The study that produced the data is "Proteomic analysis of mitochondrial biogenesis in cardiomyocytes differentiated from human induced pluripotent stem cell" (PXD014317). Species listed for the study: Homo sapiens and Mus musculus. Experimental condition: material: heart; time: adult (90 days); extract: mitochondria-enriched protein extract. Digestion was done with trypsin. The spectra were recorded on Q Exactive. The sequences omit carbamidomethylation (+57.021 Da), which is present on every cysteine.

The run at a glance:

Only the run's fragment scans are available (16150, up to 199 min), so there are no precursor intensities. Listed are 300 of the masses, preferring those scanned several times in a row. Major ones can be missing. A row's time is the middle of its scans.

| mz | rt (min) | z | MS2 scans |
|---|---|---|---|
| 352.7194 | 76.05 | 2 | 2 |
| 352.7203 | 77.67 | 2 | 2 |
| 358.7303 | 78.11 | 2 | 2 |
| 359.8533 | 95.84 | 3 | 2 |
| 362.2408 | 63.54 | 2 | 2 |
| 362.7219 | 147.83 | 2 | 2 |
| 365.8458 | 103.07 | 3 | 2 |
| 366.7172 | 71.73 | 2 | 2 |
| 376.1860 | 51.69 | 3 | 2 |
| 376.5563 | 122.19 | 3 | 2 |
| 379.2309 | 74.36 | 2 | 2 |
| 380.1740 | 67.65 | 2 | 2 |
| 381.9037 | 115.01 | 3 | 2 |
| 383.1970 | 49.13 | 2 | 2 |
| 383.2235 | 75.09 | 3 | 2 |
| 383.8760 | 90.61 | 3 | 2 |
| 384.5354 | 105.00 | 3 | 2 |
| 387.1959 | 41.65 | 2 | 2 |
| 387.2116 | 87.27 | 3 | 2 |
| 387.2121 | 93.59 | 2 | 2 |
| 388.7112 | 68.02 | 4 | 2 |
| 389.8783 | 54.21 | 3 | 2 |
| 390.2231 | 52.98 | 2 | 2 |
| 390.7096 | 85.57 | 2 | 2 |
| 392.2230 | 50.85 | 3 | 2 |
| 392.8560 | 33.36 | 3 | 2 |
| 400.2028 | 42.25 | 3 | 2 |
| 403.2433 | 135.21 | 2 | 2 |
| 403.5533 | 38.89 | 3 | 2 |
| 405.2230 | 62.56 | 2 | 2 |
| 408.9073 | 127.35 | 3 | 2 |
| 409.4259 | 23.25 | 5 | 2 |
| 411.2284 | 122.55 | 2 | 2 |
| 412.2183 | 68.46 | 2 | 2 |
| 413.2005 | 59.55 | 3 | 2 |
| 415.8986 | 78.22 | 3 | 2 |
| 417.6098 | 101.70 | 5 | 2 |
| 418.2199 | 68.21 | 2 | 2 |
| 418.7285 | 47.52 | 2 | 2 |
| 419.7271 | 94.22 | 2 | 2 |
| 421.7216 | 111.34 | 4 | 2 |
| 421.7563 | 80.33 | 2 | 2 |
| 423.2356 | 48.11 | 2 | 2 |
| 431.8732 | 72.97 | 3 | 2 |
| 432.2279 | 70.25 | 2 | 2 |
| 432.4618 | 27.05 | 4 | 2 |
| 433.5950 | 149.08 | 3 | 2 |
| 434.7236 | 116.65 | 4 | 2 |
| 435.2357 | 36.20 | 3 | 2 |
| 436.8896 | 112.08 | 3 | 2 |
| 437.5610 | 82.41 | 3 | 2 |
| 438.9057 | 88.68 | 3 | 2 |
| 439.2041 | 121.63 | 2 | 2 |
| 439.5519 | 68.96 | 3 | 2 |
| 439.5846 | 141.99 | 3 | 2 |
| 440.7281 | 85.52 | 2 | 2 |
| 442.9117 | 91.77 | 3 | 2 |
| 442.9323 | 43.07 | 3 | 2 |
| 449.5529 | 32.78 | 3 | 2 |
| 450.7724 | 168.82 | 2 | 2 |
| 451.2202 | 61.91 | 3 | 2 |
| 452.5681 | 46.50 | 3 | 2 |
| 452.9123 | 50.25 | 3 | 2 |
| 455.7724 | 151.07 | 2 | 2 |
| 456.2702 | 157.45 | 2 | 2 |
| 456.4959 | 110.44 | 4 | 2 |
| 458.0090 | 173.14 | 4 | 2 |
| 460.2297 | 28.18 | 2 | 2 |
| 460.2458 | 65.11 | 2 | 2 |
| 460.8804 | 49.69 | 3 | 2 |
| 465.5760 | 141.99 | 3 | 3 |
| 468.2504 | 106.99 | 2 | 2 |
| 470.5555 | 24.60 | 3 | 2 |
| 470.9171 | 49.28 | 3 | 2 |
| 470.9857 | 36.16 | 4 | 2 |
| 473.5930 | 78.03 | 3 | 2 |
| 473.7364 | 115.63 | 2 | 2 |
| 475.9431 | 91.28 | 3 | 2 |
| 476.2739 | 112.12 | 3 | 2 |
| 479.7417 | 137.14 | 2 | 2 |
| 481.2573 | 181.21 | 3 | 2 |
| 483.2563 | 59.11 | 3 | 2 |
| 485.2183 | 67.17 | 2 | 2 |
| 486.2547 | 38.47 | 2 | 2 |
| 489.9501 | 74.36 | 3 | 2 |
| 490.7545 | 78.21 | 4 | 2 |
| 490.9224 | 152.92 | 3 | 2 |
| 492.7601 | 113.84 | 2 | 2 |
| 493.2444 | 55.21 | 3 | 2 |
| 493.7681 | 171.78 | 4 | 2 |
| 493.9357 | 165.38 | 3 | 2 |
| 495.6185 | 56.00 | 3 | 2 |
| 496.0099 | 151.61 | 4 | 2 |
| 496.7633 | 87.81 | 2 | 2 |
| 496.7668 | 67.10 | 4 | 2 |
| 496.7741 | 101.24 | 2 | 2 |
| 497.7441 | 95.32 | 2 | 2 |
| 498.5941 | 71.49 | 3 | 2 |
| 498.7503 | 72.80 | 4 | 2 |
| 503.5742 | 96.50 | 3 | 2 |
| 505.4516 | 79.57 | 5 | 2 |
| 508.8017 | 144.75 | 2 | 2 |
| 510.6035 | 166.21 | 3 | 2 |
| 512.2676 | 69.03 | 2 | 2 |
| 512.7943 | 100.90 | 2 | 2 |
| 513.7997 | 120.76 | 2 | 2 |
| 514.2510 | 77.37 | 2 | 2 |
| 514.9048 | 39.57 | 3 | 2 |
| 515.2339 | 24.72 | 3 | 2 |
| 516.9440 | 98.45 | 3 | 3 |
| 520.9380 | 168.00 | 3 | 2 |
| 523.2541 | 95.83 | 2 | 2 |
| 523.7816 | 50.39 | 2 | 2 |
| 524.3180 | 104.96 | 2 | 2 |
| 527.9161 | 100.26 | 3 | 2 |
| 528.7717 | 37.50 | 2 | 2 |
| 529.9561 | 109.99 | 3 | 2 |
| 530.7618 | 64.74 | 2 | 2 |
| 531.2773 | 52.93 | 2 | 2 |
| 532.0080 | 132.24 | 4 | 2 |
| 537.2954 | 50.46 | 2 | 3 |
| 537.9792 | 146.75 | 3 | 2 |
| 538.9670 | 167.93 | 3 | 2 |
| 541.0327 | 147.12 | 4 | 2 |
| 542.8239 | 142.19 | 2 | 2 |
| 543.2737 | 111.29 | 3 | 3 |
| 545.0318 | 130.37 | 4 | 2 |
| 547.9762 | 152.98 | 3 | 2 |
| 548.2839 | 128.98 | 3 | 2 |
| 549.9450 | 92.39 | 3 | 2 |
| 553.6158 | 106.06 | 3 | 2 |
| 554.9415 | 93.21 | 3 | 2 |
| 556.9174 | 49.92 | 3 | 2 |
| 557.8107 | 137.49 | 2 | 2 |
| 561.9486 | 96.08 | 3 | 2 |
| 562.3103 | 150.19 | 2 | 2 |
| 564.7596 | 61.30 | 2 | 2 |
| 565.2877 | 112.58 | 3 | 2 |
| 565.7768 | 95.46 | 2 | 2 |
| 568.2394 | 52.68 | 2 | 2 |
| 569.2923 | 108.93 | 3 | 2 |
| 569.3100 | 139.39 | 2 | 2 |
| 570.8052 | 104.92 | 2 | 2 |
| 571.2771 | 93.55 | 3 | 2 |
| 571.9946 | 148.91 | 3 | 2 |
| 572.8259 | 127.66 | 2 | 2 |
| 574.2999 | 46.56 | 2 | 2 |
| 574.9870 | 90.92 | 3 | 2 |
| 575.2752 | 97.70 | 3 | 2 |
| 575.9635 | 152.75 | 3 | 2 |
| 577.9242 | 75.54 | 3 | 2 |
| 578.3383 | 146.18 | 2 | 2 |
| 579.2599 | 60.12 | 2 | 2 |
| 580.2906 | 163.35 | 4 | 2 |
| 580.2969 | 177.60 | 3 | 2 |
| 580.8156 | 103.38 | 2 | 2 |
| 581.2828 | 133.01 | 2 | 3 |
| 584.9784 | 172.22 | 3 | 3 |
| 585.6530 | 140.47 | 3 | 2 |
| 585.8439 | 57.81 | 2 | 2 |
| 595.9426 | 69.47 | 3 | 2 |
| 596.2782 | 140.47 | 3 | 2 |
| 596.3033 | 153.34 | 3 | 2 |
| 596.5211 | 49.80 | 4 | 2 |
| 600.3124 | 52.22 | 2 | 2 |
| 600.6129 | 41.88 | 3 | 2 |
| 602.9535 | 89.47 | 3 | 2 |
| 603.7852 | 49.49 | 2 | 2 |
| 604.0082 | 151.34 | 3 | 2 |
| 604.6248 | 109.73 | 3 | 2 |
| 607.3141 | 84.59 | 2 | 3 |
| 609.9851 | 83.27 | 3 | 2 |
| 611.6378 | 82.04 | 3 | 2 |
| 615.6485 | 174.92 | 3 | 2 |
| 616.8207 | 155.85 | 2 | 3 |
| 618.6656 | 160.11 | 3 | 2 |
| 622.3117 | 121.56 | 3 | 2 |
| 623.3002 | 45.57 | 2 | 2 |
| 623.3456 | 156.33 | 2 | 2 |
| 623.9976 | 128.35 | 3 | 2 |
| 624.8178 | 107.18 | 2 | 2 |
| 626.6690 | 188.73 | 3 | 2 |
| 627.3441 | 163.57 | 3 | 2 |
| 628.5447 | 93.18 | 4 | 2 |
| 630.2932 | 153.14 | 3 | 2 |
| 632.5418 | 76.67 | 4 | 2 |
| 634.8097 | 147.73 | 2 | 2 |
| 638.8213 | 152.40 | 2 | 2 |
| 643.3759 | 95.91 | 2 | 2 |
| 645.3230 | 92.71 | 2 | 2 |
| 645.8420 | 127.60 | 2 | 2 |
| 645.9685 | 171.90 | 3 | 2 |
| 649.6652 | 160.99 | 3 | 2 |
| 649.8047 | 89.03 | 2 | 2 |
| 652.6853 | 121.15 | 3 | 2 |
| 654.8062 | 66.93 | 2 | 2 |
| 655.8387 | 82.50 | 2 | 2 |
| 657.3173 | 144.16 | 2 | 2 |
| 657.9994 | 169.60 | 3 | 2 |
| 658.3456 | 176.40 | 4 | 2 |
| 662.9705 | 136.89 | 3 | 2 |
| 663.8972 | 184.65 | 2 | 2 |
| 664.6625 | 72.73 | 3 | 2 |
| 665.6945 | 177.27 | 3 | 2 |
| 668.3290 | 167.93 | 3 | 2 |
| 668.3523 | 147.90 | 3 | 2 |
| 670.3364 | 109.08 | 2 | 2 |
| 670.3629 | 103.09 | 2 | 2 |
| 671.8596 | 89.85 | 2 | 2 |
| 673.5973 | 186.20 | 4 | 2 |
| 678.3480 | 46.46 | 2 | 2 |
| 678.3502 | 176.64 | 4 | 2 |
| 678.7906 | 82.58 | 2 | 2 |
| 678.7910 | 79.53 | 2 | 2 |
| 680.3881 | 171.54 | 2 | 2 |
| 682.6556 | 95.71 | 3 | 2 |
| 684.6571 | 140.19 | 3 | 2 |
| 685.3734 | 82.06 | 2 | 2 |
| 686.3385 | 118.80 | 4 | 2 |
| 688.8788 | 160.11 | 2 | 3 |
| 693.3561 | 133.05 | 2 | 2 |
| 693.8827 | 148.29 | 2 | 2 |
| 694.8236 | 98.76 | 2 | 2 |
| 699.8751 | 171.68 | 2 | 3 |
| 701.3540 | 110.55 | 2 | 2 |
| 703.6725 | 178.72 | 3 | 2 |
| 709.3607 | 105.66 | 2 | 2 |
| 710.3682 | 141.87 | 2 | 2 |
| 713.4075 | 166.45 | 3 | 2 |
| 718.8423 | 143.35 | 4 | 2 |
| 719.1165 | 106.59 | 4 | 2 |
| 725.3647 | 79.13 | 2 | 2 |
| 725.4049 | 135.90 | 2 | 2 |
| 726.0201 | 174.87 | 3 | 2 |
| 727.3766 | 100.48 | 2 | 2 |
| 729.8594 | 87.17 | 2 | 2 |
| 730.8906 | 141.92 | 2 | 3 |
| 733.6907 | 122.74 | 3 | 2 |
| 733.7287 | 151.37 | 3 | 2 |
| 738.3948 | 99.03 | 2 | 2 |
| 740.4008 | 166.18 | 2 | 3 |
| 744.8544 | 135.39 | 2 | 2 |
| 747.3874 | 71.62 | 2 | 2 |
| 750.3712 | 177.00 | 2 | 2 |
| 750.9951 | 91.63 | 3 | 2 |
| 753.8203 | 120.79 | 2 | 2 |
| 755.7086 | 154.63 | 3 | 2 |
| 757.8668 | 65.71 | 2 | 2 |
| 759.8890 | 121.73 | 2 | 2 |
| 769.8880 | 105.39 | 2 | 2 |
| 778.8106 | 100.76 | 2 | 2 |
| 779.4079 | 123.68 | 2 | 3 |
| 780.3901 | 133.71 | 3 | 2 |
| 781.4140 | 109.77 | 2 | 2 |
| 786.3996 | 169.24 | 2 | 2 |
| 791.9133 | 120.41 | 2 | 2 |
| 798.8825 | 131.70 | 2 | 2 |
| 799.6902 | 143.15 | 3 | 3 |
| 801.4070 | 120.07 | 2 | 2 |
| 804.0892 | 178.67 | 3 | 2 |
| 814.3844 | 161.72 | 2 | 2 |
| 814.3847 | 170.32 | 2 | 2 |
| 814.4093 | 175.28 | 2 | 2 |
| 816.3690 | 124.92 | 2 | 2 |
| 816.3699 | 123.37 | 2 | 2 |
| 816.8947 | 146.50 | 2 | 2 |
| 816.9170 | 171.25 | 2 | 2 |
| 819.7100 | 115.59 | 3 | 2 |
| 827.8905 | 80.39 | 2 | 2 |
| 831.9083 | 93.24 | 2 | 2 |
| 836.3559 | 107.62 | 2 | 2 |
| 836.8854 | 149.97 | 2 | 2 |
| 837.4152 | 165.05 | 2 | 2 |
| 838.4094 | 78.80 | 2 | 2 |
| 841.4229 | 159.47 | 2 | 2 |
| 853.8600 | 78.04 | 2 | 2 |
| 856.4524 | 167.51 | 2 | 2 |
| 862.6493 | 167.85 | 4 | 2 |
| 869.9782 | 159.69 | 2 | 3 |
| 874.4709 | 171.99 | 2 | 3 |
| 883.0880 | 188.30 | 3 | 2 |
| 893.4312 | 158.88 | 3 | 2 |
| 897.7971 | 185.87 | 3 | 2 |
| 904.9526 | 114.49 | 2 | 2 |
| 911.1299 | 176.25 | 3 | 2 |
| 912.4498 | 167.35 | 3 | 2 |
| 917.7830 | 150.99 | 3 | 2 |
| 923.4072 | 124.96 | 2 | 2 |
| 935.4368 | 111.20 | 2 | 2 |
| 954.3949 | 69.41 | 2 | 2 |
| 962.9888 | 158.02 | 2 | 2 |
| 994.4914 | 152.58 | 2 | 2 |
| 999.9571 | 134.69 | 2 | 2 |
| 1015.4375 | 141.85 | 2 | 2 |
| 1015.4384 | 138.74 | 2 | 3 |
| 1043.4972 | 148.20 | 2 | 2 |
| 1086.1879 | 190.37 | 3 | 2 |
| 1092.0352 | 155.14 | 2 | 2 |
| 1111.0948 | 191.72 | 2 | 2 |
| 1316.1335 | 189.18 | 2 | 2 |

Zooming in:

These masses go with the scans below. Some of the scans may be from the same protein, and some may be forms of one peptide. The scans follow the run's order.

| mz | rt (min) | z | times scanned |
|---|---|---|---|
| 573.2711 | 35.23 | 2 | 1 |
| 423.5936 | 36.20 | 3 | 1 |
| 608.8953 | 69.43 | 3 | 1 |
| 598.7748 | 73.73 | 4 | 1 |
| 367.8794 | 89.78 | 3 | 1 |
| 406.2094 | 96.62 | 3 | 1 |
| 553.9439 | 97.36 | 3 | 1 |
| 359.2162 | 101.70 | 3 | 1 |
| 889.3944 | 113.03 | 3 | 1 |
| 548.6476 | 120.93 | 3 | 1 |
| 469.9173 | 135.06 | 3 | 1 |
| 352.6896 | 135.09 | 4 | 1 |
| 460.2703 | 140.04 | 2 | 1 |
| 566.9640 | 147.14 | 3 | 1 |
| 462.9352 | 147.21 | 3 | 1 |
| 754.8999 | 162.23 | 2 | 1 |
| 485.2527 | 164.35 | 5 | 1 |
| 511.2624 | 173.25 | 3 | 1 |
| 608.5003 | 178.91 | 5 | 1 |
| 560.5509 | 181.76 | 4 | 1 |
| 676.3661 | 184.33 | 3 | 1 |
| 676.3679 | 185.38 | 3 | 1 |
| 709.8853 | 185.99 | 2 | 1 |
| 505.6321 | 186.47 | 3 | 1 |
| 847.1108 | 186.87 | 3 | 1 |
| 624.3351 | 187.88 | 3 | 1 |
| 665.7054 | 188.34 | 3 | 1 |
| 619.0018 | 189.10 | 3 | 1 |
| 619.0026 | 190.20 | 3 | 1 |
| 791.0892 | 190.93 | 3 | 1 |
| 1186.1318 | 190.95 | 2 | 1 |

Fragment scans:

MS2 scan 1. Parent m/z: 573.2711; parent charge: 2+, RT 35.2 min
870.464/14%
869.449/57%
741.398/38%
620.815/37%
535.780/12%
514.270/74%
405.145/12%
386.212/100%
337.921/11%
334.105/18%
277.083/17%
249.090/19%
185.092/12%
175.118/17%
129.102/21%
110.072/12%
Best hit: M(ox)EGANIQPNR
Match probability: 99%
Other possibilities: none in contention
Fragment assignments:
  175.118 y(1)+
  386.212 y(3)+
  514.270 y(4)+
  741.398 y(6)+
  869.449 y(8)+
  277.083 b(2)+
  334.105 b(3)+
  405.145 b(4)+
  249.090 a(2)+

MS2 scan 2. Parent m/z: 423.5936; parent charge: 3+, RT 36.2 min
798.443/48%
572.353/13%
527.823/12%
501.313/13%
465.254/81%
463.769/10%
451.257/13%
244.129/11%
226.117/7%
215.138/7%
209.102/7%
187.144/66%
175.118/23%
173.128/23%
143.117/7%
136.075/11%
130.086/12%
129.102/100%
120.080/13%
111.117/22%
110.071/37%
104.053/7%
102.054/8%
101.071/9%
Best hit: TLKKPEAGGVIR
Match probability: 99%
Other possibilities: none in contention
Fragment assignments:
  175.118 y(1)+
  501.313 y(5)+
  572.353 y(6)+
  798.443 y(8)+
  463.769 y(9)++
  527.823 y(10)++
  215.138 b(2)+
  187.144 a(2)+
  102.054 E immonium

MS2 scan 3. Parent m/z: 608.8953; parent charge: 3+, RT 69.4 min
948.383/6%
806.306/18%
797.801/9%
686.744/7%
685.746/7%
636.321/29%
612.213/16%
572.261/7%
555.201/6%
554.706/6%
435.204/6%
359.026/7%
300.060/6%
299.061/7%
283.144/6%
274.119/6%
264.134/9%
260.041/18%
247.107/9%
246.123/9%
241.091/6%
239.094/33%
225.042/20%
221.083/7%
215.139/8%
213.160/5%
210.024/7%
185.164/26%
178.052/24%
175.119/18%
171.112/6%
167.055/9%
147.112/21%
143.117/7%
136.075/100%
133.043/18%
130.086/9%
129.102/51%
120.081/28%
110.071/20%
Best hit: QYYFDCSCEHCQK
Match probability: 99%
Other possibilities: none in contention
Fragment assignments:
  147.112 y(1)+
  435.204 y(3)+
  572.261 y(4)+
  948.383 y(7)+
  554.706 y(8)++
  612.213 y(9)++
  685.746 y(10)++
  129.102 y(1)-H2O+
  130.086 y(1)-NH3+
  274.119 b(2)-H2O+
  686.744 b(10)-H2O++
  264.134 a(2)+
  555.201 int(EHCQ)
  110.071 H immonium
  120.081 F immonium
  133.043 C(cam) immonium
  136.075 Y immonium

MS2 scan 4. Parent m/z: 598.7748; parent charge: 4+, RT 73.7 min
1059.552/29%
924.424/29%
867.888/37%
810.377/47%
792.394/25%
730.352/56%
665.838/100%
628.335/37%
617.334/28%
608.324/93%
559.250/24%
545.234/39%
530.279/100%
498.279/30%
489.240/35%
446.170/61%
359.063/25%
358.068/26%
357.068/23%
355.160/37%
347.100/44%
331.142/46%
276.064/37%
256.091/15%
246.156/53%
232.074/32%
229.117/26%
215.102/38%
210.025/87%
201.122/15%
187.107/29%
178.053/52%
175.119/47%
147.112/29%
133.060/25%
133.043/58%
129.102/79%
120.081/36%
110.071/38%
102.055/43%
Best hit: VDCAVLDCEDGVAENKKNEAR
Match probability: 99%
Other possibilities: none in contention
Fragment assignments:
  175.119 y(1)+
  246.156 y(2)+
  489.240 y(4)+
  617.334 y(5)+
  1059.552 y(9)+
  530.279 y(9)++
  608.324 y(11)++
  665.838 y(12)++
  730.352 y(13)++
  810.377 y(14)++
  867.888 y(15)++
  924.424 y(16)++
  215.102 b(2)+
  446.170 b(4)+
  545.234 b(5)+
  187.107 a(2)+
  201.122 int(LD-CO)
  229.117 int(LD)
  232.074 int(CA)
  276.064 int(DC)
  331.142 int(CAV)
  347.100 int(DCA)
  102.055 E immonium
  133.043 C(cam) immonium

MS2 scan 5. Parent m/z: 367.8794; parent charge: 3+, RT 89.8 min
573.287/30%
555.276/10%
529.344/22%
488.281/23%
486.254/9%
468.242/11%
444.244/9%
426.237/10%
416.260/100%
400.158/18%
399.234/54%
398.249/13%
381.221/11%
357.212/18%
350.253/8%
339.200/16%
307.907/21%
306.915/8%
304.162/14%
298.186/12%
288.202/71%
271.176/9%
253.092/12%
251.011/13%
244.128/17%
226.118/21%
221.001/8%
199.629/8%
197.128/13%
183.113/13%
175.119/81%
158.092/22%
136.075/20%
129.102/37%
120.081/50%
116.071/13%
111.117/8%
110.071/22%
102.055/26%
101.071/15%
Best hit: unassigned

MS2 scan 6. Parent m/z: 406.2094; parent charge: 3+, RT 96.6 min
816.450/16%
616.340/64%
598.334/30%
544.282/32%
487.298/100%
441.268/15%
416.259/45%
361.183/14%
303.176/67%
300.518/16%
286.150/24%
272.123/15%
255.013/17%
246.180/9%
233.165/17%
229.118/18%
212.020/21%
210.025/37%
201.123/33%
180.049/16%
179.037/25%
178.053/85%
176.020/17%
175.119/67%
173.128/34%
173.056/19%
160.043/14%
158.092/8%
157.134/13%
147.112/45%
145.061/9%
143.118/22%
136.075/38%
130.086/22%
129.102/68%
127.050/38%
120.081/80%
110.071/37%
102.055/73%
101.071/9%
Best hit: GDVESIEAIQR
Match probability: 99%
Other possibilities: none in contention
Fragment assignments:
  175.119 y(1)+
  303.176 y(2)+
  416.259 y(3)+
  487.298 y(4)+
  616.340 y(5)+
  816.450 y(7)+
  173.056 b(2)+
  272.123 b(3)+
  158.092 y(1)-NH3+
  286.150 y(2)-NH3+
  598.334 y(5)-H2O+
  145.061 a(2)+
  101.071 Q immonium
  102.055 E immonium

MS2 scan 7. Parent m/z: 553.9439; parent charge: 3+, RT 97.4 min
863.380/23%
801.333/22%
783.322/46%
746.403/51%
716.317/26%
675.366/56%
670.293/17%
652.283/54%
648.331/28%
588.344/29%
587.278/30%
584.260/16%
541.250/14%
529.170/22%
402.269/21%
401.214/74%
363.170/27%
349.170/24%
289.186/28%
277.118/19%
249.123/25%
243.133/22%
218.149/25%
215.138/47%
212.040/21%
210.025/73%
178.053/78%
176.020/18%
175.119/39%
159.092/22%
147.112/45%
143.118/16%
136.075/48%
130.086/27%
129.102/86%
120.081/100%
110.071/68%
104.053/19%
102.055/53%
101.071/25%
Best hit: EFQHQMLASGELAAK
Match probability: 99%
Other possibilities: none in contention
Fragment assignments:
  147.112 y(1)+
  218.149 y(2)+
  289.186 y(3)+
  402.269 y(4)+
  675.366 y(7)+
  746.403 y(8)+
  277.118 b(2)+
  670.293 b(5)+
  801.333 b(6)+
  129.102 y(1)-H2O+
  130.086 y(1)-NH3+
  652.283 b(5)-H2O+
  783.322 b(6)-H2O+
  102.055 a(1)+
  249.123 a(2)+
  215.138 int(EL-CO)
  243.133 int(EL)
  541.250 int(FQHQ)
  101.071 Q immonium
  104.053 M immonium
  110.071 H immonium
  120.081 F immonium

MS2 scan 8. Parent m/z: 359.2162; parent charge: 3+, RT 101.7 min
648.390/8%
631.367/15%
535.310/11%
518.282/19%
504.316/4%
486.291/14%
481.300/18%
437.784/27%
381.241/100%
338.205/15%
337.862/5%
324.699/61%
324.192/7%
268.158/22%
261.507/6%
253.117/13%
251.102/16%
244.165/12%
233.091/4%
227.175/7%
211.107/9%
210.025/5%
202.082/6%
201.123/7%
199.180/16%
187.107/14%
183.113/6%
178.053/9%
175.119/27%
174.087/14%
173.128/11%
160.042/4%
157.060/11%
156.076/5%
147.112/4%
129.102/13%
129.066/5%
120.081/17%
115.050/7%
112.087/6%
Best hit: NSLILGFRR
Match probability: 99%
Other possibilities: none in contention
Fragment assignments:
  175.119 y(1)+
  535.310 y(4)+
  268.158 y(4)++
  648.390 y(5)+
  324.699 y(5)++
  381.241 y(6)++
  437.784 y(7)++
  481.300 y(8)++
  202.082 b(2)+
  518.282 y(4)-NH3+
  631.367 y(5)-NH3+
  174.087 a(2)+
  173.128 int(SL-CO)
  183.113 int(SL-H2O)
  199.180 int(LI-CO)
  201.123 int(SL)
  227.175 int(LI)
  112.087 R-NH3 immonium
  120.081 F immonium

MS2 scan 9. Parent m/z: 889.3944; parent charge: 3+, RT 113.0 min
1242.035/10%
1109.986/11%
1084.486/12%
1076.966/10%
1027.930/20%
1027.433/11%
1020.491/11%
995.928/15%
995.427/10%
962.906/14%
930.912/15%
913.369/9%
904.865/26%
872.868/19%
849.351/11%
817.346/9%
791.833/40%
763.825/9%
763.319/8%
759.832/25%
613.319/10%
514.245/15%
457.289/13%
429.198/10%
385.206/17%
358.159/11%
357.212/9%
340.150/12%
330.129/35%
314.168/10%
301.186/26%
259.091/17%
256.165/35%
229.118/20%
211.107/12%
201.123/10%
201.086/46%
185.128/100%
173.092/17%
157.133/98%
Best hit: ALAEEVEVQDGPNDDGEM(ox)FM(ox)RPGK
Match probability: 99%
Other possibilities: none in contention
Fragment assignments:
  301.186 y(3)+
  457.289 y(4)+
  1084.486 y(9)+
  763.319 y(13)++
  791.833 y(14)++
  849.351 y(15)++
  913.369 y(16)++
  962.906 y(17)++
  1027.433 y(18)++
  1076.966 y(19)++
  185.128 b(2)+
  256.165 b(3)+
  385.206 b(4)+
  514.245 b(5)+
  613.319 b(6)+
  1020.491 y(9)-CH4SO+
  759.832 y(14)-CH4SO++
  817.346 y(15)-CH4SO++
  904.865 y(16)-NH3++
  930.912 y(17)-CH4SO++
  995.427 y(18)-CH4SO++
  157.133 a(2)+
  357.212 a(4)+
  173.092 int(AE-CO)
  201.086 int(AE)
  201.123 int(EV-CO)
  211.107 int(EV-H2O)
  229.118 int(EV)
  259.091 int(EE)
  314.168 int(LAE)
  330.129 int(AEE)
  340.150 int(EEV-H2O)
  358.159 int(EEV)
  429.198 int(AEEV)
  763.825 y(13)++ isotope
  995.928 y(18)-CH4SO++ isotope
  1027.930 y(18)++ isotope

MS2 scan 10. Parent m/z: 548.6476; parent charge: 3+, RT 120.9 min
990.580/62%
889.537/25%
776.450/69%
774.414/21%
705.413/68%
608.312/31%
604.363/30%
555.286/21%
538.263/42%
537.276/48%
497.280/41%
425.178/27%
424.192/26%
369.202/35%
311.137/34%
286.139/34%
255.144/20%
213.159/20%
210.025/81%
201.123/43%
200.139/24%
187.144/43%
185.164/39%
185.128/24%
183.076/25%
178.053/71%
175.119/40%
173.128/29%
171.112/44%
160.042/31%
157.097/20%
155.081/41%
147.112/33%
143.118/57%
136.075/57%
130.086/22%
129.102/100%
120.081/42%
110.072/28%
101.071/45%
Best hit: QAQNIVTLATSIKEK
Match probability: 99%
Other possibilities: none in contention
Fragment assignments:
  147.112 y(1)+
  604.363 y(5)+
  705.413 y(6)+
  776.450 y(7)+
  889.537 y(8)+
  990.580 y(9)+
  555.286 b(5)+
  129.102 y(1)-H2O+
  130.086 y(1)-NH3+
  183.076 b(2)-NH3+
  311.137 b(3)-NH3+
  424.192 b(4)-H2O+
  425.178 b(4)-NH3+
  537.276 b(5)-H2O+
  538.263 b(5)-NH3+
  101.071 a(1)+

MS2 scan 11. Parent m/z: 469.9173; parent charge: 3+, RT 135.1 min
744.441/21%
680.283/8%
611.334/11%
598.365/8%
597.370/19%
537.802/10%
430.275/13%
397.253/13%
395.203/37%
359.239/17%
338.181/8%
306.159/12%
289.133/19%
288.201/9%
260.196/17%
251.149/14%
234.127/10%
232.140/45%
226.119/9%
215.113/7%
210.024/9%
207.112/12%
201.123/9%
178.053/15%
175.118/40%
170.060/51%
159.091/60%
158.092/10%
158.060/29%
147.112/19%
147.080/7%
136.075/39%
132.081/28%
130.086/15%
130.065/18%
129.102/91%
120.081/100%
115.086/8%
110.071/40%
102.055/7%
Best hit: WFSDKFSLHLK
Match probability: 99%
Other possibilities: none in contention
Fragment assignments:
  147.112 y(1)+
  260.196 y(2)+
  397.253 y(3)+
  597.370 y(5)+
  744.441 y(6)+
  537.802 y(9)++
  611.334 y(10)++
  129.102 y(1)-H2O+
  130.086 y(1)-NH3+
  306.159 a(2)+
  338.181 int(SLH)
  110.071 H immonium
  120.081 F immonium
  159.091 W immonium

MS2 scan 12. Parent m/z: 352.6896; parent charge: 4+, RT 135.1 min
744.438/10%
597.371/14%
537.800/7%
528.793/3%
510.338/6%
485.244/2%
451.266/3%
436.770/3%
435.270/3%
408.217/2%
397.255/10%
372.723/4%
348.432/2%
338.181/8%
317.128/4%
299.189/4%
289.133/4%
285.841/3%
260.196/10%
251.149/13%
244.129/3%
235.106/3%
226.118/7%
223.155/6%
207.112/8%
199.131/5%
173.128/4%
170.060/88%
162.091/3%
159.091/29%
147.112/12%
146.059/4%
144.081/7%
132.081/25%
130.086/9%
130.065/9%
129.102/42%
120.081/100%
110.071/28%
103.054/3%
The same neutral mass as scan 11, at another charge and at about the same time. The peaks in common include scan 11's y(1)+, y(2)+, y(3)+, y(5)+, y(6)+ and y(9)++.
Best hit: WFSDKFSLHLK
Match probability: 99%
Other possibilities: none in contention
Fragment assignments:
  147.112 y(1)+
  260.196 y(2)+
  397.255 y(3)+
  199.131 y(3)++
  510.338 y(4)+
  597.371 y(5)+
  299.189 y(5)++
  744.438 y(6)+
  372.723 y(6)++
  436.770 y(7)++
  537.800 y(9)++
  129.102 y(1)-H2O+
  130.086 y(1)-NH3+
  528.793 y(9)-H2O++
  348.432 precursor-NH3++++
  207.112 int(FS-CO)
  223.155 int(LH-CO)
  235.106 int(FS)
  244.129 int(DK)
  251.149 int(LH)
  338.181 int(SLH)
  451.266 int(SLHL)
  110.071 H immonium
  120.081 F immonium
  159.091 W immonium

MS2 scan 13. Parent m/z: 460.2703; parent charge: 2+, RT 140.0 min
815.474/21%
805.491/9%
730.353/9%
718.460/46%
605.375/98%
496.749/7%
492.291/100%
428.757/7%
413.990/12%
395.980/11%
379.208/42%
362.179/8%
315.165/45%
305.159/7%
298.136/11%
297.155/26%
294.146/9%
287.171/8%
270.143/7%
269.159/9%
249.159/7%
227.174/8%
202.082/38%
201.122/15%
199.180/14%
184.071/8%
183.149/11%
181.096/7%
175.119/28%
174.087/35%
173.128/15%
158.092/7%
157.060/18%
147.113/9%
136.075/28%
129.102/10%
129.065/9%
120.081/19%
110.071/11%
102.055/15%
Against scan 8, this peptide measures about 156.10 Da lighter. The peaks in common include that scan's b(2)+ and y(1)+. Moved by the same mass: scan 8's y(4)+ to 379.208 (y(3)+ here), y(5)+ to 492.291 (y(4)+ here).
Best hit: NSLILGFR
Match probability: 99%
Other possibilities: none in contention
Fragment assignments:
  175.119 y(1)+
  379.208 y(3)+
  492.291 y(4)+
  605.375 y(5)+
  718.460 y(6)+
  805.491 y(7)+
  202.082 b(2)+
  315.165 b(3)+
  158.092 y(1)-NH3+
  305.159 y(2)-NH3+
  362.179 y(3)-NH3+
  184.071 b(2)-H2O+
  297.155 b(3)-H2O+
  298.136 b(3)-NH3+
  174.087 a(2)+
  287.171 a(3)+
  173.128 int(SL-CO)
  199.180 int(LI-CO)
  201.122 int(SL)
  227.174 int(LI)
  120.081 F immonium

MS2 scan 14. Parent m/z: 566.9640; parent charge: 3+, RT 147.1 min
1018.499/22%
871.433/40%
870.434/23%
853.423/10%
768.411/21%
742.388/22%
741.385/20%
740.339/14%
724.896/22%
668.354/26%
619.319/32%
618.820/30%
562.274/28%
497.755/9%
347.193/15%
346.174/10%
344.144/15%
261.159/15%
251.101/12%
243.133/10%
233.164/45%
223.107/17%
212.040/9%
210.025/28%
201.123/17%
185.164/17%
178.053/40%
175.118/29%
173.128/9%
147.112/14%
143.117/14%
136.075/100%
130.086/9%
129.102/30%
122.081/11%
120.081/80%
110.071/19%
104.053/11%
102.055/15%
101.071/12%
Best hit: YSLVLEVSDSGAFRR
Match probability: 99%
Other possibilities: none in contention
Fragment assignments:
  175.118 y(1)+
  347.193 y(6)++
  497.755 y(9)++
  562.274 y(10)++
  618.820 y(11)++
  668.354 y(12)++
  724.896 y(13)++
  768.411 y(14)++
  251.101 b(2)+
  346.174 b(3)-H2O+
  223.107 a(2)+
  173.128 int(SL-CO)
  201.123 int(SL)
  243.133 int(LE)
  102.055 E immonium
  120.081 F immonium
  136.075 Y immonium
  619.319 y(11)++ isotope

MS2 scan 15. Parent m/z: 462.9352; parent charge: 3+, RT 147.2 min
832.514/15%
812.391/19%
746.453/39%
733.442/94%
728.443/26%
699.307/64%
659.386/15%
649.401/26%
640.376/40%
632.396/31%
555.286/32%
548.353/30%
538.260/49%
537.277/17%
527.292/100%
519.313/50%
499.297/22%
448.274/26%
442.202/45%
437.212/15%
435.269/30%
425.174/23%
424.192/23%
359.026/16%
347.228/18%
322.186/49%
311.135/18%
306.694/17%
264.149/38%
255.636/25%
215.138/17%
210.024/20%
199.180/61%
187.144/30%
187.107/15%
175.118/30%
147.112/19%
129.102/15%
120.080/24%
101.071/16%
Compared with scan 10, the neutral mass is about 257.14 Da lighter. Recurring here: that scan's b(5)+ and y(1)+. Shifted by that mass: that scan's y(5)+ to 347.228 (y(3)+ here), y(6)+ to 448.274 (y(4)+ here), y(7)+ to 519.313 (y(5)+ here), y(8)+ to 632.396 (y(6)+ here), y(9)+ to 733.442 (y(7)+ here).
Best hit: QAQNIVTLATSIK
Match probability: 99%
Other possibilities: none in contention
Fragment assignments:
  147.112 y(1)+
  347.228 y(3)+
  448.274 y(4)+
  519.313 y(5)+
  632.396 y(6)+
  733.442 y(7)+
  832.514 y(8)+
  442.202 b(4)+
  555.286 b(5)+
  129.102 y(1)-H2O+
  311.135 b(3)-NH3+
  424.192 b(4)-H2O+
  425.174 b(4)-NH3+
  537.277 b(5)-H2O+
  538.260 b(5)-NH3+
  101.071 a(1)+
  527.292 a(5)+

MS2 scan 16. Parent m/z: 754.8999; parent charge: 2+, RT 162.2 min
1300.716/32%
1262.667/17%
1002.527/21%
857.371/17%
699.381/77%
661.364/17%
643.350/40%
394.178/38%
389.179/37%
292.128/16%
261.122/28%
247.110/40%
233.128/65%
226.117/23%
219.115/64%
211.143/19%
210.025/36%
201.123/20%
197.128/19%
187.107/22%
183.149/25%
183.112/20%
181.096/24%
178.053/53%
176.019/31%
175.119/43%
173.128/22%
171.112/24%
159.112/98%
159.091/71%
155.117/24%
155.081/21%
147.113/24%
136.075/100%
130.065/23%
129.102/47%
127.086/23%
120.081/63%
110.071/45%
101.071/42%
Best hit: M(ox)VFINNIALAQMK
Match probability: 90%
Other possibilities: none in contention
Fragment assignments:
  147.113 y(1)+
  661.364 y(6)+
  1002.527 y(9)+
  247.110 b(2)+
  394.178 b(3)+
  129.102 y(1)-H2O+
  261.122 y(2)-NH3+
  389.179 y(3)-NH3+
  183.112 b(2)-CH4SO+
  219.115 a(2)+
  101.071 Q immonium
  120.081 F immonium

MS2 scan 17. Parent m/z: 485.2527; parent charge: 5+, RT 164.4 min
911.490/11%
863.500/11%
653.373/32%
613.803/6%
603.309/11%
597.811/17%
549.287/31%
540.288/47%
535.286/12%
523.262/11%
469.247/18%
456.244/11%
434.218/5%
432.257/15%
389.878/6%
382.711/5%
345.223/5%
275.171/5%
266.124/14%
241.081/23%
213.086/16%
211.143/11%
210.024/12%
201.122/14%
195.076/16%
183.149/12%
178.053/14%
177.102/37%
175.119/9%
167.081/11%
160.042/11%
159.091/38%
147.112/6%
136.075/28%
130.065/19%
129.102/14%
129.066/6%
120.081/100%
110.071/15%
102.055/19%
Best hit: EEGFPIRPHYFWPLLAGHQK
Match probability: 90%
Other possibilities: none in contention
Fragment assignments:
  147.112 y(1)+
  275.171 y(2)+
  469.247 y(4)+
  540.288 y(5)+
  653.373 y(6)+
  863.500 y(8)+
  432.257 y(8)++
  613.803 b(10)++
  129.102 y(1)-H2O+
  523.262 y(5)-NH3+
  241.081 b(2)-H2O+
  102.055 a(1)+
  129.066 int(AG)
  183.149 int(PI-CO)
  211.143 int(PI)
  266.124 int(HQ)
  110.071 H immonium
  120.081 F immonium
  136.075 Y immonium
  159.091 W immonium

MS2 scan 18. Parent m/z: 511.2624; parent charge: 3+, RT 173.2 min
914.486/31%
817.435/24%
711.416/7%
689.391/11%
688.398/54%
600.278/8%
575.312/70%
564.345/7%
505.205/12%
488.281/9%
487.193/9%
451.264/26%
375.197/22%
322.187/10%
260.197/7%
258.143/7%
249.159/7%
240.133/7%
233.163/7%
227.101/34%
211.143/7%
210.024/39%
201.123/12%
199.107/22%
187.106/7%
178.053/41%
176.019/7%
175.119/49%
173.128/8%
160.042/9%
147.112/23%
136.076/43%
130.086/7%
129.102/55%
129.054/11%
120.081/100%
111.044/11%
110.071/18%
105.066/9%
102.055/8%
Best hit: SCGSLLPELSLAER
Match probability: 99%
Other possibilities: none in contention
Fragment assignments:
  175.119 y(1)+
  375.197 y(3)+
  488.281 y(4)+
  575.312 y(5)+
  688.398 y(6)+
  817.435 y(7)+
  914.486 y(8)+
  505.205 b(5)+
  487.193 b(5)-H2O+
  600.278 b(6)-H2O+
  240.133 int(GSL-H2O)
  258.143 int(GSL)
  102.055 E immonium
Probable second peptide in the scan: AHLVIEGTFIYLR (3+, m/z 511.29): b(3)+ 322.187, y(3)+ 451.264, y(4)+ 564.345, y(5)+ 711.416

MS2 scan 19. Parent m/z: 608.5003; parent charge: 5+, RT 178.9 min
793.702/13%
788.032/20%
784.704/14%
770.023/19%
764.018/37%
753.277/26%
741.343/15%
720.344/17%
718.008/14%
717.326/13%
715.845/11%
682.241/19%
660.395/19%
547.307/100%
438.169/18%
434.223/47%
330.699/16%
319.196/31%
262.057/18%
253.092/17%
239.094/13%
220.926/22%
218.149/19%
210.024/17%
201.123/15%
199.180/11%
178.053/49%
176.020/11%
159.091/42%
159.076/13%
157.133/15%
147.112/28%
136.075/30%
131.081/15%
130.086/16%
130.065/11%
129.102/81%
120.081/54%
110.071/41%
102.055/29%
Best hit: HDNAEDAWNLKQEVDRLDASAILDTAK
Match probability: 90%
Other possibilities: none in contention
Fragment assignments:
  147.112 y(1)+
  218.149 y(2)+
  319.196 y(3)+
  434.223 y(4)+
  547.307 y(5)+
  660.395 y(6)+
  330.699 y(6)++
  253.092 b(2)+
  438.169 b(4)+
  682.241 b(6)+
  753.277 b(7)+
  717.326 b(18)+++
  770.023 b(20)+++
  793.702 b(21)+++
  129.102 y(1)-H2O+
  130.086 y(1)-NH3+
  201.123 y(2)-NH3+
  131.081 int(AS-CO)
  159.076 int(AS)
  102.055 E immonium
  110.071 H immonium
  159.091 W immonium

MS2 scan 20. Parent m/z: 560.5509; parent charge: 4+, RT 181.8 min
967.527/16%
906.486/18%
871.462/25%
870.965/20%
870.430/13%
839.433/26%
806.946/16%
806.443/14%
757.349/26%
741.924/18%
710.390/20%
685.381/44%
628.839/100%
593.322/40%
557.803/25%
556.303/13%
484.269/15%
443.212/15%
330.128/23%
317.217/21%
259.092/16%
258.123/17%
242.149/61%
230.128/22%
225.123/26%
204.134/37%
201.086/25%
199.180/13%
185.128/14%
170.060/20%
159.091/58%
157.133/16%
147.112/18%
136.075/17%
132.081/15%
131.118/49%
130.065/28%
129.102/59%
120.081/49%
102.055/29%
Best hit: IQWAEELIAAFKEHQQLGK
Match probability: 99%
Other possibilities: none in contention
Fragment assignments:
  147.112 y(1)+
  204.134 y(2)+
  317.217 y(3)+
  710.390 y(6)+
  839.433 y(7)+
  967.527 y(8)+
  484.269 y(8)++
  557.803 y(9)++
  593.322 y(10)++
  628.839 y(11)++
  685.381 y(12)++
  741.924 y(13)++
  806.443 y(14)++
  870.965 y(15)++
  906.486 y(16)++
  242.149 b(2)+
  757.349 b(6)+
  870.430 b(7)+
  129.102 y(1)-H2O+
  225.123 b(2)-NH3+
  157.133 int(IA-CO)
  185.128 int(IA)
  201.086 int(AE)
  230.128 int(WA-CO)
  258.123 int(WA)
  259.092 int(EE)
  330.128 int(AEE)
  443.212 int(AEEL)
  102.055 E immonium
  120.081 F immonium
  159.091 W immonium
  806.946 y(14)++ isotope
  871.462 y(15)++ isotope

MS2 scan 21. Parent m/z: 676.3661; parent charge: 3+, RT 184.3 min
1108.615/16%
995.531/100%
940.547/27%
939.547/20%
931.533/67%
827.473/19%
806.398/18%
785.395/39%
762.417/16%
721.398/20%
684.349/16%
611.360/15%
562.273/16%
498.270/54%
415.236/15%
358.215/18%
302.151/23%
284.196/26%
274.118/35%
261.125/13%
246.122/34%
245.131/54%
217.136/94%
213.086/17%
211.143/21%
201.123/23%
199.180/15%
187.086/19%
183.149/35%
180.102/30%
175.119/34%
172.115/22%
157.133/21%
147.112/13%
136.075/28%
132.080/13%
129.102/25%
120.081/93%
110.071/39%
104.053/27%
Best hit: MLLMM(ox)GLLLPLTYAM(ox)KR
Match probability: 55%
Other possibilities: MLLM(ox)MGLLLPLTYAM(ox)KR (confidence 40%)
Too few site-determining ions to place the modification firmly.
Fragment assignments (top candidate):
  175.119 y(1)+
  684.349 y(5)+
  785.395 y(6)+
  995.531 y(8)+
  498.270 y(8)++
  1108.615 y(9)+
  245.131 b(2)+
  358.215 b(3)+
  806.398 b(7)+
  721.398 y(6)-CH4SO+
  931.533 y(8)-CH4SO+
  217.136 a(2)+
  183.149 int(LP-CO)
  211.143 int(LP)
  284.196 int(GLL)
  104.053 M immonium
  136.075 Y immonium

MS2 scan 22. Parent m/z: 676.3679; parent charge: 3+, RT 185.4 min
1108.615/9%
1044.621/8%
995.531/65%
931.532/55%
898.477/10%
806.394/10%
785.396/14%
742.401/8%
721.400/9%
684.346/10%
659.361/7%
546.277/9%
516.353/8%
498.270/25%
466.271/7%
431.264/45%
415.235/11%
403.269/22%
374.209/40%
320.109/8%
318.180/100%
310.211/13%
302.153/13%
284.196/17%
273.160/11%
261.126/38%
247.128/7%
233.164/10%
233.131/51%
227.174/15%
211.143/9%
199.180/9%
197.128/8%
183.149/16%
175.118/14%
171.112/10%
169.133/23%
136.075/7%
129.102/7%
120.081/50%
Best hit: M(ox)LLMMGLLLPLTYAM(ox)KR
Match probability: 99%
Other possibilities: none in contention
Fragment assignments:
  175.118 y(1)+
  684.346 y(5)+
  785.396 y(6)+
  898.477 y(7)+
  995.531 y(8)+
  498.270 y(8)++
  1108.615 y(9)+
  261.126 b(2)+
  374.209 b(3)+
  806.394 b(7)+
  721.400 y(6)-CH4SO+
  466.271 y(8)-CH4SO++
  1044.621 y(9)-CH4SO+
  931.532 y(16)-H2O++
  197.128 b(2)-CH4SO+
  310.211 b(3)-CH4SO+
  742.401 b(7)-CH4SO+
  233.131 a(2)+
  171.112 int(GL)
  183.149 int(LP-CO)
  199.180 int(LL-CO)
  211.143 int(LP)
  227.174 int(LL)
  284.196 int(GLL)
  302.153 int(MGL)
  320.109 int(MMG)
  415.235 int(MGLL)
  136.075 Y immonium

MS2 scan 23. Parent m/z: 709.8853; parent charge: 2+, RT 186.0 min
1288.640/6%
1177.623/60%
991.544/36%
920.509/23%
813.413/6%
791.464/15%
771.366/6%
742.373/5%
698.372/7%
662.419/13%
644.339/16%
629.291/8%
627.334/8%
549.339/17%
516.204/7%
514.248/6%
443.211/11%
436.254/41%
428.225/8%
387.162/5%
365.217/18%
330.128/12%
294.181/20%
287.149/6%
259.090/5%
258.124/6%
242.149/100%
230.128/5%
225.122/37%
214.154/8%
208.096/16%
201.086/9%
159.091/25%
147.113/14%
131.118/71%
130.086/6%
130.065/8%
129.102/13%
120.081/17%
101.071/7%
Best hit: IQWAEELIAAFK
Match probability: 99%
Other possibilities: none in contention
Fragment assignments:
  147.113 y(1)+
  294.181 y(2)+
  365.217 y(3)+
  436.254 y(4)+
  549.339 y(5)+
  662.419 y(6)+
  791.464 y(7)+
  920.509 y(8)+
  991.544 y(9)+
  1177.623 y(10)+
  242.149 b(2)+
  428.225 b(3)+
  129.102 y(1)-H2O+
  130.086 y(1)-NH3+
  644.339 y(11)-H2O++
  225.122 b(2)-NH3+
  214.154 a(2)+
  201.086 int(AE)
  230.128 int(WA-CO)
  258.124 int(WA)
  259.090 int(EE)
  330.128 int(AEE)
  387.162 int(WAE)
  443.211 int(AEEL)
  516.204 int(WAEE)
  101.071 Q immonium
  120.081 F immonium
  159.091 W immonium

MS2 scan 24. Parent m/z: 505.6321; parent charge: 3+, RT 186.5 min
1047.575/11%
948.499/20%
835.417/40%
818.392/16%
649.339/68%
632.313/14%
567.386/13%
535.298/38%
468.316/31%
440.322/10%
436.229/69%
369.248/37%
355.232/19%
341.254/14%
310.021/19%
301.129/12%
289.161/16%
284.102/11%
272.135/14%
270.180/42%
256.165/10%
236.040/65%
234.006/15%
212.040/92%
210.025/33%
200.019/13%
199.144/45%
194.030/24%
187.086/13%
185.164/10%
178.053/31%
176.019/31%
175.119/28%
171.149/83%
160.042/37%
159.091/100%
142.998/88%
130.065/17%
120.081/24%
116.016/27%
Best hit: VVVGIVLWNVFNR
Match probability: 99%
Other possibilities: none in contention
Fragment assignments:
  175.119 y(1)+
  289.161 y(2)+
  436.229 y(3)+
  535.298 y(4)+
  649.339 y(5)+
  835.417 y(6)+
  948.499 y(7)+
  1047.575 y(8)+
  199.144 b(2)+
  355.232 b(4)+
  468.316 b(5)+
  567.386 b(6)+
  272.135 y(2)-NH3+
  632.313 y(5)-NH3+
  818.392 y(6)-NH3+
  171.149 a(2)+
  440.322 a(5)+
  256.165 int(VVG)
  270.180 int(VGI)
  301.129 int(WN)
  369.248 int(VVGI)
  120.081 F immonium
  159.091 W immonium

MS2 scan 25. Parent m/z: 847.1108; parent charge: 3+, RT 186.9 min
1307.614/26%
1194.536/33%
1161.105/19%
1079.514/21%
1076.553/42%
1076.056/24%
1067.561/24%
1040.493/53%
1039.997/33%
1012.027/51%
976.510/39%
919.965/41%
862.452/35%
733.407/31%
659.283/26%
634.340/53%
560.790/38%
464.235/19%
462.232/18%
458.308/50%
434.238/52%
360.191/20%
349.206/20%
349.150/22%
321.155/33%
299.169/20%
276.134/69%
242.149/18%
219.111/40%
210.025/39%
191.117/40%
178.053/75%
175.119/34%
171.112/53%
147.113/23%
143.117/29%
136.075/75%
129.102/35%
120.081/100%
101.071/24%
Best hit: AFGLQAIDLVYIDFRDEDGLLR
Match probability: 90%
Other possibilities: none in contention
Fragment assignments:
  175.119 y(1)+
  458.308 y(4)+
  560.790 y(9)++
  862.452 y(14)++
  919.965 y(15)++
  976.510 y(16)++
  1012.027 y(17)++
  1076.056 y(18)++
  1161.105 y(20)++
  219.111 b(2)+
  276.134 b(3)+
  191.117 a(2)+
  143.117 int(GL-CO)
  171.112 int(GL)
  242.149 int(LQ)
  299.169 int(GLQ)
  101.071 Q immonium
  120.081 F immonium
  136.075 Y immonium
  1076.553 y(18)++ isotope

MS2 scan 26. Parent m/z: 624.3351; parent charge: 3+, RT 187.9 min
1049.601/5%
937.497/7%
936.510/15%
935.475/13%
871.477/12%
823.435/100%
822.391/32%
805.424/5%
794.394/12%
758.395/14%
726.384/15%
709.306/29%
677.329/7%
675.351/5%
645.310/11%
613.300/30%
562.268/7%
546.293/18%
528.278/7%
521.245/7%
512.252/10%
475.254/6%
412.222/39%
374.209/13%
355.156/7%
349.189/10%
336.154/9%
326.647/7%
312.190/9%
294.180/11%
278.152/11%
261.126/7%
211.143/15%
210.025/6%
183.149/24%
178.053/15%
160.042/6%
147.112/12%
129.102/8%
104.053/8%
Best hit: M(ox)LLM(ox)MGLLLPLTYAMK
Match probability: 85%
Other possibilities: M(ox)LLMM(ox)GLLLPLTYAMK (confidence 15%)
Too few site-determining ions to place the modification firmly.
Fragment assignments (top candidate):
  147.112 y(1)+
  278.152 y(2)+
  349.189 y(3)+
  512.252 y(4)+
  613.300 y(5)+
  726.384 y(6)+
  823.435 y(7)+
  412.222 y(7)++
  1049.601 y(9)+
  261.126 b(2)+
  374.209 b(3)+
  521.245 b(4)+
  709.306 b(6)+
  822.391 b(7)+
  935.475 b(8)+
  129.102 y(1)-H2O+
  805.424 y(7)-H2O+
  645.310 b(6)-CH4SO+
  758.395 b(7)-CH4SO+
  871.477 b(8)-CH4SO+
  794.394 a(7)+
  183.149 int(LP-CO)
  211.143 int(LP)
  294.180 int(PLT-H2O)
  312.190 int(PLT)
  336.154 int(TYA)
  475.254 int(PLTY)
  546.293 int(PLTYA)
  677.329 int(PLTYAM)
  104.053 M immonium

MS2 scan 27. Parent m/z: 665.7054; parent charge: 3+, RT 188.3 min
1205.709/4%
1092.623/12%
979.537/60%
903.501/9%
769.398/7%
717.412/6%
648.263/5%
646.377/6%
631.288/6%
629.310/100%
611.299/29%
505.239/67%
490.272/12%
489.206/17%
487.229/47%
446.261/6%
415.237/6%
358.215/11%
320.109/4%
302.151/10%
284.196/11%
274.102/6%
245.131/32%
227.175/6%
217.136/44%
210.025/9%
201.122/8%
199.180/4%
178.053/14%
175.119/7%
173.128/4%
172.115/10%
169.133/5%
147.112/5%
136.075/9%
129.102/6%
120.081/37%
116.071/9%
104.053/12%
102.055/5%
Best hit: MLLMMGLLLPLTYAMKR
Match probability: 90%
Other possibilities: none in contention
Fragment assignments:
  175.119 y(1)+
  769.398 y(6)+
  979.537 y(8)+
  490.272 y(8)++
  1092.623 y(9)+
  1205.709 y(10)+
  245.131 b(2)+
  358.215 b(3)+
  217.136 a(2)+
  284.196 int(GLL)
  302.151 int(MGL)
  320.109 int(MMG)
  415.237 int(MGLL)
  104.053 M immonium
  136.075 Y immonium

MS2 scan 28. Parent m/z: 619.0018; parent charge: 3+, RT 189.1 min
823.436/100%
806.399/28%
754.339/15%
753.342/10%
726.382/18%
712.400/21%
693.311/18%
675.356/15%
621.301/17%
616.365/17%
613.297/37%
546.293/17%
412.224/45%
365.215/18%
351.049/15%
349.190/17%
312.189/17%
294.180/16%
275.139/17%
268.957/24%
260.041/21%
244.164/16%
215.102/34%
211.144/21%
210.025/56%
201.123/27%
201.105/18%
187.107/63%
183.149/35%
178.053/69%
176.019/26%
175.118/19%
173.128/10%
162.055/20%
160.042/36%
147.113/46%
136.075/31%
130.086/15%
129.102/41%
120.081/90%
Best hit: MLLM(ox)MGLLLPLTYAMK
Match probability: 50%
Other possibilities: MLLMM(ox)GLLLPLTYAMK (confidence 30%); M(ox)LLMMGLLLPLTYAMK (confidence 10%)
Too few site-determining ions to place the modification firmly.
Fragment assignments (top candidate):
  147.113 y(1)+
  349.190 y(3)+
  613.297 y(5)+
  726.382 y(6)+
  823.436 y(7)+
  412.224 y(7)++
  693.311 b(6)+
  806.399 b(7)+
  129.102 y(1)-H2O+
  130.086 y(1)-NH3+
  294.180 int(PLT-H2O)
  312.189 int(PLT)
  546.293 int(PLTYA)
  136.075 Y immonium

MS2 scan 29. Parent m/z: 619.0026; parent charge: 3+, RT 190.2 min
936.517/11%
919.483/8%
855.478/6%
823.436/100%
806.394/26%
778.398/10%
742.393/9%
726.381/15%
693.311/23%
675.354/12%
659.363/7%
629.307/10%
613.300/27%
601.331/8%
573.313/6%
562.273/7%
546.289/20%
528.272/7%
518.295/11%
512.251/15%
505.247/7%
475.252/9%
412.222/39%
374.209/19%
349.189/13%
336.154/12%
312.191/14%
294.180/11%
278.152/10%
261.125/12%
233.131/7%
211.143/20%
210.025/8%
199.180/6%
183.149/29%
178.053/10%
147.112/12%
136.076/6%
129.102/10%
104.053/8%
Against scan 26, the neutral mass is about 16.00 Da lighter. Recurring here: scan 26's y(1)+, y(2)+, y(3)+, y(4)+, y(5)+, y(6)+, y(7)+ and y(7)++. Shifted by that mass: that scan's b(4)+ to 505.247, b(6)+ to 693.311, b(7)+ to 806.394, b(8)+ to 919.483.
Best hit: M(ox)LLMMGLLLPLTYAMK
Match probability: 99%
Other possibilities: none in contention
Fragment assignments:
  147.112 y(1)+
  278.152 y(2)+
  349.189 y(3)+
  512.251 y(4)+
  613.300 y(5)+
  726.381 y(6)+
  823.436 y(7)+
  412.222 y(7)++
  936.517 y(8)+
  261.125 b(2)+
  374.209 b(3)+
  505.247 b(4)+
  693.311 b(6)+
  806.394 b(7)+
  919.483 b(8)+
  129.102 y(1)-H2O+
  742.393 b(7)-CH4SO+
  855.478 b(8)-CH4SO+
  233.131 a(2)+
  778.398 a(7)+
  183.149 int(LP-CO)
  211.143 int(LP)
  294.180 int(PLT-H2O)
  312.191 int(PLT)
  336.154 int(TYA)
  475.252 int(PLTY)
  546.289 int(PLTYA)
  104.053 M immonium
  136.076 Y immonium

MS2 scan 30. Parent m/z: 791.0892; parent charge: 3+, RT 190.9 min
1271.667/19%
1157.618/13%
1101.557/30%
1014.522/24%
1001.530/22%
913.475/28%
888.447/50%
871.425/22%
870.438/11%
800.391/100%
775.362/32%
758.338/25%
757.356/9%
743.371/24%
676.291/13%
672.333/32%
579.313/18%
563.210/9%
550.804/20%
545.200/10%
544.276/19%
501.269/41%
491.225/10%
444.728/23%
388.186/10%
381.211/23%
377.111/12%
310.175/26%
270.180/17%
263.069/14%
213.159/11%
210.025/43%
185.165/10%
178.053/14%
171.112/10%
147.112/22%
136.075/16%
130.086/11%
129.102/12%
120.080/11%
Best hit: M(ox)DNSVLVLIVGLSTIGAGAYAYK
Match probability: 99%
Other possibilities: none in contention
Fragment assignments:
  147.112 y(1)+
  310.175 y(2)+
  381.211 y(3)+
  544.276 y(4)+
  672.333 y(6)+
  743.371 y(7)+
  800.391 y(8)+
  913.475 y(9)+
  1014.522 y(10)+
  1101.557 y(11)+
  1271.667 y(13)+
  263.069 b(2)+
  377.111 b(3)+
  563.210 b(5)+
  676.291 b(6)+
  775.362 b(7)+
  888.447 b(8)+
  1001.530 b(9)+
  1157.618 b(11)+
  129.102 y(1)-H2O+
  130.086 y(1)-NH3+
  545.200 b(5)-H2O+
  757.356 b(7)-H2O+
  758.338 b(7)-NH3+
  870.438 b(8)-H2O+
  871.425 b(8)-NH3+
  171.112 int(GL)
  185.165 int(VL-CO)
  213.159 int(VL)
  270.180 int(IVG)
  136.075 Y immonium

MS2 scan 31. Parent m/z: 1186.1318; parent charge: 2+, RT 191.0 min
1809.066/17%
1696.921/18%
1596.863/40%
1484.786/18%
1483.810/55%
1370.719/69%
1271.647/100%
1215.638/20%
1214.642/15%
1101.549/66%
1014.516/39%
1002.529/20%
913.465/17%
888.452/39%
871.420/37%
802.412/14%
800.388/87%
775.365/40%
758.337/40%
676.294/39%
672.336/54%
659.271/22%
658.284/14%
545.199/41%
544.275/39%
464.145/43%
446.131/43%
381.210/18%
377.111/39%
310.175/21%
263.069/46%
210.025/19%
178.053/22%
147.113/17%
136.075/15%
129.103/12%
Same neutral mass as scan 30, in a different charge state and at about the same time. The peaks in common include that scan's y(3)+, y(4)+, y(6)+, y(8)+, y(9)+, y(10)+, y(11)+ and y(13)+.
Best hit: M(ox)DNSVLVLIVGLSTIGAGAYAYK
Match probability: 99%
Other possibilities: none in contention
Fragment assignments:
  147.113 y(1)+
  310.175 y(2)+
  381.210 y(3)+
  544.275 y(4)+
  672.336 y(6)+
  800.388 y(8)+
  913.465 y(9)+
  1014.516 y(10)+
  1101.549 y(11)+
  1214.642 y(12)+
  1271.647 y(13)+
  1370.719 y(14)+
  1483.810 y(15)+
  1809.066 y(18)+
  263.069 b(2)+
  377.111 b(3)+
  464.145 b(4)+
  676.294 b(6)+
  775.365 b(7)+
  888.452 b(8)+
  129.103 y(1)-H2O+
  446.131 b(4)-H2O+
  545.199 b(5)-H2O+
  658.284 b(6)-H2O+
  659.271 b(6)-NH3+
  758.337 b(7)-NH3+
  871.420 b(8)-NH3+
  136.075 Y immonium
  1215.638 y(12)+ isotope

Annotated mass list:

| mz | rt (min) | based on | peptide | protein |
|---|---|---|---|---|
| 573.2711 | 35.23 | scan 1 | M(ox)EGANIQPNR | Lrpprc |
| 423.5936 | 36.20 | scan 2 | TLKKPEAGGVIR | Mrpl11 |
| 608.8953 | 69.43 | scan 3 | QYYFDCSCEHCQK | Smyd1 |
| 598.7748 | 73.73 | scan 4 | VDCAVLDCEDGVAENKKNEAR | Clybl |
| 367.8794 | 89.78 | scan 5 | unassigned | - |
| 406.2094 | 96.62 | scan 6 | GDVESIEAIQR | Lrpprc |
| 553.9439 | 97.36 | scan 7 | EFQHQMLASGELAAK | Mmaa |
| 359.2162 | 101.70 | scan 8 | NSLILGFRR | Lrpprc |
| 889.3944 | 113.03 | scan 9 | ALAEEVEVQDGPNDDGEM(ox)FM(ox)RPGK | Cyc1 |
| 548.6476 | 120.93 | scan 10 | QAQNIVTLATSIKEK | Clybl |
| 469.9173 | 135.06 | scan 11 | WFSDKFSLHLK | Clybl |
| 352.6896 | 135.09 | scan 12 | WFSDKFSLHLK | Clybl |
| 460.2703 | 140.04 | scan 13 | NSLILGFR | Lrpprc |
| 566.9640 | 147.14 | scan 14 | YSLVLEVSDSGAFRR | Apmap |
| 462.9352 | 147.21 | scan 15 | QAQNIVTLATSIK | Clybl |
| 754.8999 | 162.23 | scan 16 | M(ox)VFINNIALAQMK | Lrpprc |
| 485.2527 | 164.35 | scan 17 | EEGFPIRPHYFWPLLAGHQK | Lrpprc |
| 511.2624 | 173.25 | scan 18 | SCGSLLPELSLAER | Lrpprc |
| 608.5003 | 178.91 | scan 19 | HDNAEDAWNLKQEVDRLDASAILDTAK | Lrpprc |
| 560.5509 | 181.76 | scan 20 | IQWAEELIAAFKEHQQLGK | Clybl |
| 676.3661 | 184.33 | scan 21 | MLLMM(ox)GLLLPLTYAM(ox)KR (site uncertain) | Cyc1 |
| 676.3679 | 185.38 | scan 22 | M(ox)LLMMGLLLPLTYAM(ox)KR | Cyc1 |
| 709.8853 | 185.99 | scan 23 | IQWAEELIAAFK | Clybl |
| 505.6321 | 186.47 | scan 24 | VVVGIVLWNVFNR | Aifm1 |
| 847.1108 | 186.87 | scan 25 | AFGLQAIDLVYIDFRDEDGLLR | Clybl |
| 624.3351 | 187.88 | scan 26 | M(ox)LLM(ox)MGLLLPLTYAMK (site uncertain) | Cyc1 |
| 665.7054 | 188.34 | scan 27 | MLLMMGLLLPLTYAMKR | Cyc1 |
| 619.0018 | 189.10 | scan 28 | MLLM(ox)MGLLLPLTYAMK (site uncertain) | Cyc1 |
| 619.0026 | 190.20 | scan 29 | M(ox)LLMMGLLLPLTYAMK | Cyc1 |
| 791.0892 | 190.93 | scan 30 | M(ox)DNSVLVLIVGLSTIGAGAYAYK | Aifm1 |
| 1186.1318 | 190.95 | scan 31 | M(ox)DNSVLVLIVGLSTIGAGAYAYK | Aifm1 |

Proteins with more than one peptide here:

- Scans 1, 6, 8, 13, 16, 17, 18 and 19: 8 peptides of Leucine-rich PPR motif-containing protein, mitochondrial (Lrpprc, Q6PB66). These scans cover residues 128-141, 187-196, 431-450, 541-549, 723-749, 1152-1162 and 1175-1187 of its 1392 residues.
- Scans 4, 10, 11, 12, 15, 20, 23 and 25: 7 peptides of Citramalyl-CoA lyase, mitochondrial (Clybl, Q8R4N0). These scans cover residues 65-85, 144-154, 233-254, 289-307 and 324-338 of its 338 residues.
- Scans 9, 21, 22, 26, 27, 28 and 29: 3 peptides of Cytochrome c1, heme protein, mitochondrial (Cyc1, Q9D0M3). These scans cover residues 147-170 and 292-308 of its 325 residues.
- Scans 24, 30 and 31: 2 peptides of Apoptosis-inducing factor 1, mitochondrial (Aifm1, Q9Z0X1). These scans cover residues 63-85 and 571-583 of its 612 residues.